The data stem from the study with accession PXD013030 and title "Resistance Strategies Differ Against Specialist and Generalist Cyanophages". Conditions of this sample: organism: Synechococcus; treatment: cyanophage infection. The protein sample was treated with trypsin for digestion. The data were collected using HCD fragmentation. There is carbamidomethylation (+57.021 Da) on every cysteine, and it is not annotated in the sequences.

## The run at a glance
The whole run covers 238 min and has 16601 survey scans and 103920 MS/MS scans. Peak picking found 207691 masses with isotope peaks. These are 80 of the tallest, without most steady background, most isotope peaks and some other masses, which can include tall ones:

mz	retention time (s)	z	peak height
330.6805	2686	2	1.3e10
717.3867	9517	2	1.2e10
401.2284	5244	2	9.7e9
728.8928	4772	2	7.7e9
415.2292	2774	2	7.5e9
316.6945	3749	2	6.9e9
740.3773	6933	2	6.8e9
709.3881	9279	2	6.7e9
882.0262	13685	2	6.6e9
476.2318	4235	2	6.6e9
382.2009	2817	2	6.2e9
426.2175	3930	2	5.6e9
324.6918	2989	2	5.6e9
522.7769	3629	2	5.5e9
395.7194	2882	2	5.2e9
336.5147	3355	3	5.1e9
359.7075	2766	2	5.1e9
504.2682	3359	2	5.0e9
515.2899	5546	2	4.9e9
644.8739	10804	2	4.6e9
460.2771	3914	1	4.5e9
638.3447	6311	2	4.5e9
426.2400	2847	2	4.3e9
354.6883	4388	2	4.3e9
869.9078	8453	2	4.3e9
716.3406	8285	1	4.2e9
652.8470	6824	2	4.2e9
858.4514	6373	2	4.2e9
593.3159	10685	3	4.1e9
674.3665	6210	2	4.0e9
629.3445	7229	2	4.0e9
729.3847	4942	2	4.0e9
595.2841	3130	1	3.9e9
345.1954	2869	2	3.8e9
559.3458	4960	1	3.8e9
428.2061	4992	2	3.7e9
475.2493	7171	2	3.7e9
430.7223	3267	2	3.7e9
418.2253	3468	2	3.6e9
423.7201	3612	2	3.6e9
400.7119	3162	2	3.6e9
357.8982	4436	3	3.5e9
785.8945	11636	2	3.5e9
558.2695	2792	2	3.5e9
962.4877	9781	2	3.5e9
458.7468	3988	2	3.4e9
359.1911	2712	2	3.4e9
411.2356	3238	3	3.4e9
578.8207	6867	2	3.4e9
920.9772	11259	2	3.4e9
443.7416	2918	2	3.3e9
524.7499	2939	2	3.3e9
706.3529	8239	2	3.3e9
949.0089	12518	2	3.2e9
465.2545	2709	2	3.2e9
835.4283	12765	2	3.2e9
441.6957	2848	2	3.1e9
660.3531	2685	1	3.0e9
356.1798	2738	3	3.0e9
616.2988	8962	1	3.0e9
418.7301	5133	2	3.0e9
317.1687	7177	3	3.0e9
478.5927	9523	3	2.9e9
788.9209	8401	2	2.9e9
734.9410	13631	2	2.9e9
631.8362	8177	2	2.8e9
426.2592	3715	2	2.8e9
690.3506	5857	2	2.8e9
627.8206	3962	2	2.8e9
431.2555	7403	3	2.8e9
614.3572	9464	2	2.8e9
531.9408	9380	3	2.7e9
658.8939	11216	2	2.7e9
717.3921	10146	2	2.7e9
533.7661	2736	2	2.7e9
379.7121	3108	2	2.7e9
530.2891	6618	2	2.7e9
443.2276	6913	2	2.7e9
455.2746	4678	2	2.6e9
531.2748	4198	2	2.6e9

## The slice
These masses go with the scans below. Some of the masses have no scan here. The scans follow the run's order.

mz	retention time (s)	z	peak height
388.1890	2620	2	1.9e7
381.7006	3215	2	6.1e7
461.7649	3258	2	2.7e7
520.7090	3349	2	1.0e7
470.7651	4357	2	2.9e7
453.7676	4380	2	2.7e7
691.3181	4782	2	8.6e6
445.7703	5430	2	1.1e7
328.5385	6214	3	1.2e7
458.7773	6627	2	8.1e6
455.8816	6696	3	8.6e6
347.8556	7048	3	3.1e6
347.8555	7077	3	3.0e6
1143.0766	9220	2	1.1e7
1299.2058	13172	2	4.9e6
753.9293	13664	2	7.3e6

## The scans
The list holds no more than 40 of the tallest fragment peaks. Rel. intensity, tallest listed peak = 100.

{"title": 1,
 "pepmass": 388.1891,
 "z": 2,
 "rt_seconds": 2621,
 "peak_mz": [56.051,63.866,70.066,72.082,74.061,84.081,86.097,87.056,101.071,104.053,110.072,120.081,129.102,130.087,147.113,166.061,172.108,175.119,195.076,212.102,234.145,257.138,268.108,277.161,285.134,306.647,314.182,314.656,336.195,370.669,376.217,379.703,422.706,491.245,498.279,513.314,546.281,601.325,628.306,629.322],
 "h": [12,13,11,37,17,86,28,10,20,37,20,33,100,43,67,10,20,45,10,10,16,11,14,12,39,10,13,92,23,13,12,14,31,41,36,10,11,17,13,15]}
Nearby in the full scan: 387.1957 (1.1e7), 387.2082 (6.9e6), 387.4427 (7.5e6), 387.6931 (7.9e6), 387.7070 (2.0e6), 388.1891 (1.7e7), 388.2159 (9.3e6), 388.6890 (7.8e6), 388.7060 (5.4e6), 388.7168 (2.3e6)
Peak identities: 147.113 y1 +K, 234.145 y2 +S, 376.217 y4 +AA, 491.245 y5 +D, 628.306 y6 +H, 314.656 y6 2+, 285.134 b2 +FH, 129.102 y1-H2O, 130.087 y1-NH3, 257.138 a2, 84.081 immonium K-NH3, 110.072 immonium H, 120.081 immonium F
Top hit: FHDAASK
Conf.: high, 99%

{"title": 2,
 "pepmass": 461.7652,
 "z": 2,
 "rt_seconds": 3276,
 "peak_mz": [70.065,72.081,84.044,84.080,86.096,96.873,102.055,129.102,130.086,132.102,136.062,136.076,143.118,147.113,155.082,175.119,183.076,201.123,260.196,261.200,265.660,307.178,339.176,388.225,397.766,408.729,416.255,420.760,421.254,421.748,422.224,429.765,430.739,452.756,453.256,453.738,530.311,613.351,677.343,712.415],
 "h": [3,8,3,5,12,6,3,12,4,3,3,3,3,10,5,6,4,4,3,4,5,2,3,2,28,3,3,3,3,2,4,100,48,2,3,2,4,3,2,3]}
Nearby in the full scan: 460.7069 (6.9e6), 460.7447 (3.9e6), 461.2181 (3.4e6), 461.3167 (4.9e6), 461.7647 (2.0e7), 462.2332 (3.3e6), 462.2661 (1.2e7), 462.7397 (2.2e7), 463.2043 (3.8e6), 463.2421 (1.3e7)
Peak identities: 147.113 y1 +K, 530.311 b4, 265.660 b4 2+, 677.343 b5 +M(ox), 339.176 b5 2+, 129.102 y1-H2O, 130.086 y1-NH3, 613.351 b5-CH4SO, 712.415 b6-CH4SO, 429.765 p-CH4SO 2+, 452.756 p-H2O 2+, 453.256 p-NH3 2+, 72.081 immonium V, 84.080 immonium K-NH3, 86.096 immonium L/I
Top hit: RILM(ox)M(ox)VK
Conf.: fairly high, 95%

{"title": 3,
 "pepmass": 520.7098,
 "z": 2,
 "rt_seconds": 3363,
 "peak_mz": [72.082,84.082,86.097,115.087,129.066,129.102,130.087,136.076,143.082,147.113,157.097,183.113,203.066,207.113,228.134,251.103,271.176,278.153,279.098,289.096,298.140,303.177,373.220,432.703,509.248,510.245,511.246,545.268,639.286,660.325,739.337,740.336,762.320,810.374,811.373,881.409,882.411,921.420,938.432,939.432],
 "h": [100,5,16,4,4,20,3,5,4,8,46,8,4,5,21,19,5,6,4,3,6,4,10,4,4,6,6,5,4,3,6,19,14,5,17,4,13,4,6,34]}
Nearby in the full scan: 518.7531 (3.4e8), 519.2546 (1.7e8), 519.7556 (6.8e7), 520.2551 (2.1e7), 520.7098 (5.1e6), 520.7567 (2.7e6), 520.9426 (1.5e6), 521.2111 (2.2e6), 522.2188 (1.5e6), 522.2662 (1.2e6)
Peak identities: 373.220 y3 +PTR, 545.268 y5 +GD, 762.320 y7 +GC, 279.098 b2 +DY, 251.103 a2, 136.076 immonium Y
Top hit: DYGCGDPTR
Conf.: fairly high, 90%

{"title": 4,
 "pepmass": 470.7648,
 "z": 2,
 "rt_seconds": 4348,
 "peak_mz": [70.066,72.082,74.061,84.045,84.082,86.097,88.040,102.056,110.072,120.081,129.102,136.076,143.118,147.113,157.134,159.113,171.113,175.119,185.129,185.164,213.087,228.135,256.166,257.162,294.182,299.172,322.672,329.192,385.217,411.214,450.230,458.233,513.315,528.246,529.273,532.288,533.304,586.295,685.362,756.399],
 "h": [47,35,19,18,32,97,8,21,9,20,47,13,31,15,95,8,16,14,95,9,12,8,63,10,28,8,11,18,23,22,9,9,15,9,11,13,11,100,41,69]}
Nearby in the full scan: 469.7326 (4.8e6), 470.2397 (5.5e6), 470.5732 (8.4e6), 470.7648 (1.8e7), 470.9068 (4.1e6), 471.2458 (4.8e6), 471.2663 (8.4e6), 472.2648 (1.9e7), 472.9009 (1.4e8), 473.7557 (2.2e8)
Peak identities: 175.119 y1 +R, 329.192 y3 +GP, 458.233 y4 +E, 529.273 y5 +A, 586.295 y6 +G, 685.362 y7 +V, 756.399 y8 +A, 185.129 b2 +AL, 256.166 b3 +A, 157.134 a2, 143.118 int. AV-CO, 171.113 int. AV, 228.135 int. AVG, 299.172 int. AVGA, 70.066 immonium P, 72.082 immonium V, 84.045 immonium E-H2O, 86.097 immonium L/I, 102.056 immonium E
Top hit: ALAVGAEGPR
Conf.: high, 99%

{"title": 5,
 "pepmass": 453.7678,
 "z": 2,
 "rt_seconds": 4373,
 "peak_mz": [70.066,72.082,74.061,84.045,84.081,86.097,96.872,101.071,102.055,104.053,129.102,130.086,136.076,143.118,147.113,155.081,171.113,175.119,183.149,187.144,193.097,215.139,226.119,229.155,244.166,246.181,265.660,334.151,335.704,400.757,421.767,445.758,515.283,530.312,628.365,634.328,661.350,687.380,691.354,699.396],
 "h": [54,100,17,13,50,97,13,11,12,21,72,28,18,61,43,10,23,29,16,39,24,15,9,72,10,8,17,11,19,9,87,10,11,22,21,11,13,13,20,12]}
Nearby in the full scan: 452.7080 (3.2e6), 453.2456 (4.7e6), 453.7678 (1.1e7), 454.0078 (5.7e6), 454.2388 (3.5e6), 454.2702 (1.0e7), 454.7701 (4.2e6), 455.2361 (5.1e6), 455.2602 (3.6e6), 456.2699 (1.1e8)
Compared with scan 2, the neutral mass is about 15.99 Da lighter. Shared peaks include that scan's b4, b4 2+ and y1. Moved by the same mass: that scan's b5 to 661.350.
Peak identities: 147.113 y1 +K, 246.181 y2 +V, 530.312 b4, 265.660 b4 2+, 661.350 b5 +M, 129.102 y1-H2O, 130.086 y1-NH3, 229.155 y2-NH3, 421.767 p-CH4SO 2+, 72.082 immonium V, 84.081 immonium K-NH3, 86.097 immonium L/I, 104.053 immonium M
Top hit: RILM(ox)MVK
Conf.: fairly high, 90%

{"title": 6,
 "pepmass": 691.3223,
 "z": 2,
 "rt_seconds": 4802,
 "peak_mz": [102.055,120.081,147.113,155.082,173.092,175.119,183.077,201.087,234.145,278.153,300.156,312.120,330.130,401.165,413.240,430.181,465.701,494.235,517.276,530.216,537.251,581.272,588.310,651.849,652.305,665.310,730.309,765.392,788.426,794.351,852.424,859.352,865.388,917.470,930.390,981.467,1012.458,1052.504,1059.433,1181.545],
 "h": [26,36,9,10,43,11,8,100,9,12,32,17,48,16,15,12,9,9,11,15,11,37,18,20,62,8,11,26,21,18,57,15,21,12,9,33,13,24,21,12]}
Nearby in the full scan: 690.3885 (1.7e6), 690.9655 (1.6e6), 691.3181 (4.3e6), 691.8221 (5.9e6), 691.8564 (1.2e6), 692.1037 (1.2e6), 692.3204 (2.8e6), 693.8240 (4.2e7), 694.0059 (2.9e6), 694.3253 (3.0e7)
Peak identities: 175.119 y1 +R, 494.235 y4 +M(ox)TA, 581.272 y5 +S, 652.305 y6 +A, 765.392 y7 +L, 852.424 y8 +S, 981.467 y9 +E, 1052.504 y10 +A, 1181.545 y11 +E, 201.087 b2 +AE, 330.130 b3 +E, 401.165 b4 +A, 517.276 y5-CH4SO, 588.310 y6-CH4SO, 788.426 y8-CH4SO, 917.470 y9-CH4SO, 183.077 b2-H2O, 312.120 b3-H2O, 173.092 a2, 102.055 immonium E
Top hit: AEEAESLASM(ox)TAR
Conf.: fairly high, 90%
Looks chimeric with: QDRDSGAEAEFAEQSSESK (3+), giving 147.113 y1, 234.145 y2, 537.251 y5, 665.310 y6, 730.309 b7, 794.351 y7, 859.352 b8, 865.388 y8, 930.390 b9, 1012.458 y9, 1059.433 b10

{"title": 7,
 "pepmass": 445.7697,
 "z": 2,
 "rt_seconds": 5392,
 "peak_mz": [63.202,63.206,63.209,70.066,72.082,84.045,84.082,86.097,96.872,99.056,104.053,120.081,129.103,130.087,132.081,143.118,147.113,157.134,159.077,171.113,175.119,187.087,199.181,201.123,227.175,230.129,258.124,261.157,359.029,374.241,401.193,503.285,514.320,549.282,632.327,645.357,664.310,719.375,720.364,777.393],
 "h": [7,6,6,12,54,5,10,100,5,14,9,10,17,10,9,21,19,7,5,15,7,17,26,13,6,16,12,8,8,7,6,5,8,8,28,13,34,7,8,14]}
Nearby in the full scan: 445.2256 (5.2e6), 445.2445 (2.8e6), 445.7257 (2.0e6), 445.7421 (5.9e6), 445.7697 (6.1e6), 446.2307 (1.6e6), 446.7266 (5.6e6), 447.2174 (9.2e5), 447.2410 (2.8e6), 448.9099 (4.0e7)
Relative to scan 5, the neutral mass is about 16.00 Da lighter. Shared peaks include that scan's y1. Shifted by that mass: that scan's b4 to 514.320, b5 to 645.357.
Peak identities: 147.113 y1 +K, 514.320 b4, 645.357 b5 +M, 129.103 y1-H2O, 130.087 y1-NH3, 72.082 immonium V, 84.082 immonium K-NH3, 86.097 immonium L/I, 104.053 immonium M
Top hit: RILMMVK
Conf.: fairly high, 90%

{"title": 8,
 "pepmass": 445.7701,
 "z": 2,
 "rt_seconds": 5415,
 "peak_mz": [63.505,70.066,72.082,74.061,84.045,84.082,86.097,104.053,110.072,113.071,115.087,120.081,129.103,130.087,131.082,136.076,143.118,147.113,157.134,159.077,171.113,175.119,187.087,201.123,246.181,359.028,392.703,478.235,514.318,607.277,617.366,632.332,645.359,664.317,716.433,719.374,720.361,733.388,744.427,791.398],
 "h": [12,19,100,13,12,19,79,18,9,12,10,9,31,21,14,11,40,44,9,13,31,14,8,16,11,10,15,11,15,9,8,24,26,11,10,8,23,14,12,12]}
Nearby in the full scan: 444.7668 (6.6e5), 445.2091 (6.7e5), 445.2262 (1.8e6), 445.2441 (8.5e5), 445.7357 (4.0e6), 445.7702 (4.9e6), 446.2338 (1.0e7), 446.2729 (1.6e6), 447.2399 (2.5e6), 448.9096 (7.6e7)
Same precursor as scan 7 and at about the same time. The peaks in common include that scan's b4, b5 and y1.
Peak identities: 147.113 y1 +K, 246.181 y2 +V, 514.318 b4, 645.359 b5 +M, 744.427 b6 +V, 129.103 y1-H2O, 130.087 y1-NH3, 617.366 a5, 716.433 a6, 72.082 immonium V, 84.082 immonium K-NH3, 86.097 immonium L/I, 104.053 immonium M
Top hit: RILMMVK
Conf.: medium, 80%

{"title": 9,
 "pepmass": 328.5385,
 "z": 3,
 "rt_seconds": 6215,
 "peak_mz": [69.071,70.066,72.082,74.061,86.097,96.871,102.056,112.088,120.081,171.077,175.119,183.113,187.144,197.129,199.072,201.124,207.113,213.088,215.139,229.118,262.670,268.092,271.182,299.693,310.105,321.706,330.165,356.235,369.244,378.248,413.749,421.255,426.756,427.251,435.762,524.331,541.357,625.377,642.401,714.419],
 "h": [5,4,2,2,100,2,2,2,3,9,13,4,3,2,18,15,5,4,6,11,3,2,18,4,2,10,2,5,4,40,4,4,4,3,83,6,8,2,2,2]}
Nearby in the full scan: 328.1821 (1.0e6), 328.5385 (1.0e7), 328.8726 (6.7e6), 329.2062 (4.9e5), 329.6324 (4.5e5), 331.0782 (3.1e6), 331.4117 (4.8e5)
Peak identities: 175.119 y1 +R, 541.357 y4 +PLR, 271.182 y4 2+, 642.401 y5 +T, 321.706 y5 2+, 378.248 y6 2+ +L, 435.762 y7 2+ +D, 229.118 b2 +ID, 524.331 y4-NH3, 262.670 y4-NH3 2+, 625.377 y5-NH3, 369.244 y6-H2O 2+, 426.756 y7-H2O 2+, 427.251 y7-NH3 2+, 201.124 a2, 187.144 int. LT-CO, 197.129 int. LT-H2O, 215.139 int. LT, 330.165 int. DLT, 70.066 immonium P, 74.061 immonium T, 86.097 immonium L/I, 112.088 immonium R-NH3
Top hit: IDLTPLRR
Conf.: high, 99%

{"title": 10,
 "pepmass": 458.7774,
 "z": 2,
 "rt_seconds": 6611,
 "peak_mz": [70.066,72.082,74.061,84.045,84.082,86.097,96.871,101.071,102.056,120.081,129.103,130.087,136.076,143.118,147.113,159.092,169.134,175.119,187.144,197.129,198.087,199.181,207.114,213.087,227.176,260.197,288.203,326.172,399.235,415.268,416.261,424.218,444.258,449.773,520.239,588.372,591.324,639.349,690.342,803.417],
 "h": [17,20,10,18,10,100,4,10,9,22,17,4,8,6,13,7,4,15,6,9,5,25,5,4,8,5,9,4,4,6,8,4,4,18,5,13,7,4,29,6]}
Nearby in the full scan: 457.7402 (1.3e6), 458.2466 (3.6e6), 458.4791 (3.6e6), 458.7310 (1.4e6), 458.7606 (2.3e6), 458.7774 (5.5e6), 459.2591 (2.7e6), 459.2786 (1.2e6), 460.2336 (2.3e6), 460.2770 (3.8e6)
Peak identities: 147.113 y1 +K, 260.197 y2 +L, 588.372 y6, 129.103 y1-H2O, 130.087 y1-NH3, 198.087 b2-H2O, 639.349 b7-H2O, 101.071 a1, 449.773 p-H2O 2+, 84.045 immonium Q-NH3, 84.082 immonium K-NH3, 86.097 immonium L/I
Top hit: QSIGSALLK
Conf.: fairly high, 90%

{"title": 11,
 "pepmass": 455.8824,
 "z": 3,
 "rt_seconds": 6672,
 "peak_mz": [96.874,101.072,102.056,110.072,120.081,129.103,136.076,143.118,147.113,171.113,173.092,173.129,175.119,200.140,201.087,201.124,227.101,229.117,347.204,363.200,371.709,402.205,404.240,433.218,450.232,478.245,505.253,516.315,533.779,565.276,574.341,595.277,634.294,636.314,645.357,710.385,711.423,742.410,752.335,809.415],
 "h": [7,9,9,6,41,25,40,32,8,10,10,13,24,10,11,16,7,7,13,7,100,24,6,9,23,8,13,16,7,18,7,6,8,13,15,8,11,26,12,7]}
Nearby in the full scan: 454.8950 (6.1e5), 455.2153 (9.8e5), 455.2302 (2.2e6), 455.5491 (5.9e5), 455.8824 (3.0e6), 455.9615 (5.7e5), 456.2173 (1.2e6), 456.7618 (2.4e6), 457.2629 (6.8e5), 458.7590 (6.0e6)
Against scan 6, the neutral mass is about 16.00 Da lighter. Recurring here: scan 6's b2 and y1. Moved by the same mass: scan 6's y5 to 565.276, y6 to 636.314.
Peak identities: 175.119 y1 +R, 347.204 y3 +TA, 478.245 y4 +M, 565.276 y5 +S, 636.314 y6 +A, 201.087 b2 +AE, 173.092 a2, 102.056 immonium E
Top hit: AEEAESLASMTAR
Conf.: high, 99%
Looks chimeric with: RFEFDGYSSTR (3+), giving 363.200 y3, 433.218 b3, 450.232 y4, 752.335 b6

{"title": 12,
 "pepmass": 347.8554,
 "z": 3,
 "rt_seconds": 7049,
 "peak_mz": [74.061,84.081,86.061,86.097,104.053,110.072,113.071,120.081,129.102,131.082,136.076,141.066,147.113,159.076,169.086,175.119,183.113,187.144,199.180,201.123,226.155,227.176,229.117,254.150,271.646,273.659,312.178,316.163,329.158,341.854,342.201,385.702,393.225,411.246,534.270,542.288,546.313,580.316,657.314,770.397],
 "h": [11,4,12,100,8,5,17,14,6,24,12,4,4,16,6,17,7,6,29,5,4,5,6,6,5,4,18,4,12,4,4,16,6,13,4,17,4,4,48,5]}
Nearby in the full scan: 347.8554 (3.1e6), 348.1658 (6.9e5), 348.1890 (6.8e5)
Peak identities: 175.119 y1 +R, 312.178 y2 +H, 411.246 y3 +V, 542.288 y4 +M, 271.646 y4 2+, 657.314 y5 +D, 329.158 y5 2+, 770.397 y6 +I, 385.702 y6 2+, 159.076 b2 +GT, 141.066 b2-H2O, 254.150 b3-H2O, 131.082 a2, 341.854 p-H2O 3+, 199.180 int. LI-CO, 201.123 int. ID-CO, 227.176 int. LI, 229.117 int. ID, 342.201 int. LID, 74.061 immonium T, 86.097 immonium L/I, 104.053 immonium M, 110.072 immonium H
Top hit: GTLIDMVHR
Conf.: high, 99%

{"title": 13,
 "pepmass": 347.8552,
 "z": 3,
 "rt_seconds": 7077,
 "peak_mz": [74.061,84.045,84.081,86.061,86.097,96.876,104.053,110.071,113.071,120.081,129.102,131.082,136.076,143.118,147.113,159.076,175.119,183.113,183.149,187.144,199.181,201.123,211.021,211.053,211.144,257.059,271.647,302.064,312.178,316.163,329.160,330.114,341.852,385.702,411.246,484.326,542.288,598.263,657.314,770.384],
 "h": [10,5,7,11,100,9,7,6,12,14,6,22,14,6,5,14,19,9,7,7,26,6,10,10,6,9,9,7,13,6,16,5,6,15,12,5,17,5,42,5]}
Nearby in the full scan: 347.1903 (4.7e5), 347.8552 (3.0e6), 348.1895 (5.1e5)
The same precursor as scan 12 and at about the same time. Shared peaks include scan 12's y1, y2, y3, y4, y4 2+, y5, y5 2+ and y6 2+.
Peak identities: 175.119 y1 +R, 312.178 y2 +H, 411.246 y3 +V, 542.288 y4 +M, 271.647 y4 2+, 657.314 y5 +D, 329.160 y5 2+, 385.702 y6 2+ +I, 159.076 b2 +GT, 131.082 a2, 341.852 p-H2O 3+, 74.061 immonium T, 86.097 immonium L/I, 104.053 immonium M, 110.071 immonium H
Top hit: GTLIDMVHR
Conf.: high, 99%

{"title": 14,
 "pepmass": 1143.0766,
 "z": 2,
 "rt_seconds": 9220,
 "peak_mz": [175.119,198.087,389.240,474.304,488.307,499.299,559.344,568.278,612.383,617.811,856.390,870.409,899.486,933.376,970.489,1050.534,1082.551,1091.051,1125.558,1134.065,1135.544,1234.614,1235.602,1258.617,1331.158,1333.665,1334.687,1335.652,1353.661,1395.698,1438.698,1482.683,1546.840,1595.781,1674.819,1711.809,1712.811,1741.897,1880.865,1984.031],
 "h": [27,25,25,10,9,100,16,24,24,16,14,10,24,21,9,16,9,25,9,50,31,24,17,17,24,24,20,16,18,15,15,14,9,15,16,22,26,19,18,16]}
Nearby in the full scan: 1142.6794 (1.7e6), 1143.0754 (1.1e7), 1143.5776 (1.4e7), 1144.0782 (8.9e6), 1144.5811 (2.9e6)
Peak identities: 389.240 y3 +LEK, 488.307 y4 +V, 559.344 y5 +A, 1258.617 y12, 1395.698 y13 +H, 1595.781 y15 +LS, 1134.065 p-H2O 2+
Top hit: EGIYVQLSHN(deam)GDGQQVAVLEK
Conf.: medium, 65%
Other contenders: EGIYVQLSHNGDGQ(deam)QVAVLEK [very low, 5%]

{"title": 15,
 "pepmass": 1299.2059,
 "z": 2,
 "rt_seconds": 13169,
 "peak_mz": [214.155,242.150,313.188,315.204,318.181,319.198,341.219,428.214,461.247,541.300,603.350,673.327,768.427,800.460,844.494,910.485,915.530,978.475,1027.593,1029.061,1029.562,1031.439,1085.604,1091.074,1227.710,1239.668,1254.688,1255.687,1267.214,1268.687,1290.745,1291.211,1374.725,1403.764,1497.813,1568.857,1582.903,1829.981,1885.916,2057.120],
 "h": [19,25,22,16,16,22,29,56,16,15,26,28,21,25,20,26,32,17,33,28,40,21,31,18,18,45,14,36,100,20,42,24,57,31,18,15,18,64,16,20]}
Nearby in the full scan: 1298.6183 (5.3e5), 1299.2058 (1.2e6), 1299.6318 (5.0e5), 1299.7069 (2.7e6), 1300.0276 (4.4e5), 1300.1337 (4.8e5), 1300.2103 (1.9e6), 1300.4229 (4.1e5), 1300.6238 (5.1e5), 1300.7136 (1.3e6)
Peak identities: 800.460 y7, 1027.593 y10 +GGL, 1403.764 y13 +YNV, 1829.981 y17, 341.219 b3 +VIQ, 768.427 b7
Top hit: VIQLGEQPETVYNVGGLGIDNILR
Conf.: low, 60%

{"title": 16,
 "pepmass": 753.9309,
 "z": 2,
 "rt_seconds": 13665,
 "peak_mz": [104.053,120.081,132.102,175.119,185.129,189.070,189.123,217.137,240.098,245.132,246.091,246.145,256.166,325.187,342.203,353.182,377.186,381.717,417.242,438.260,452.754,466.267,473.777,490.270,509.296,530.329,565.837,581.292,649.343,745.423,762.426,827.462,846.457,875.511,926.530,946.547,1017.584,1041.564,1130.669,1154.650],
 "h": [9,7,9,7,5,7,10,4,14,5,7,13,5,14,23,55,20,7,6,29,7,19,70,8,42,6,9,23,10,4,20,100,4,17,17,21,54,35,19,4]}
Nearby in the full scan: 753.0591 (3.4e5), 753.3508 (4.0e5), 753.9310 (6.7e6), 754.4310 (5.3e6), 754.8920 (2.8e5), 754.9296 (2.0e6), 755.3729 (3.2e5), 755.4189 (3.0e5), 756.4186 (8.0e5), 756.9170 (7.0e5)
Peak identities: 132.102 y1 +L, 189.123 y2 +G, 246.145 y3 +G, 377.186 y4 +M, 490.270 y5 +L, 745.423 y8 +LAA, 649.343 b6, 762.426 b7 +L, 381.717 b7 2+, 875.511 b8 +L, 438.260 b8 2+, 946.547 b9 +A, 473.777 b9 2+, 1017.584 b10 +A, 509.296 b10 2+, 1130.669 b11 +L, 565.837 b11 2+, 185.129 int. AL, 189.070 int. MG, 217.137 int. LM-CO, 245.132 int. LM, 246.091 int. MGG, 256.166 int. LAA, 104.053 immonium M
Top hit: LHAQQALLAALMGGL
Conf.: high, 99%

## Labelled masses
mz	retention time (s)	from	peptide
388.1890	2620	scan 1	FHDAASK
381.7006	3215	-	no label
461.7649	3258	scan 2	RILM(ox)M(ox)VK
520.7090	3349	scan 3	DYGCGDPTR
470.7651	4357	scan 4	ALAVGAEGPR
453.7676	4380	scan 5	RILM(ox)MVK
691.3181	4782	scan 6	AEEAESLASM(ox)TAR
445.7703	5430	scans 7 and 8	RILMMVK
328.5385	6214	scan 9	IDLTPLRR
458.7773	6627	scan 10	QSIGSALLK
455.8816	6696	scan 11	AEEAESLASMTAR
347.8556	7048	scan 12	GTLIDMVHR
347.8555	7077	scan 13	GTLIDMVHR
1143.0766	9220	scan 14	EGIYVQLSHN(deam)GDGQQVAVLEK (uncertain)
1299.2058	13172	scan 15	VIQLGEQPETVYNVGGLGIDNILR (uncertain)
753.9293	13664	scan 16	LHAQQALLAALMGGL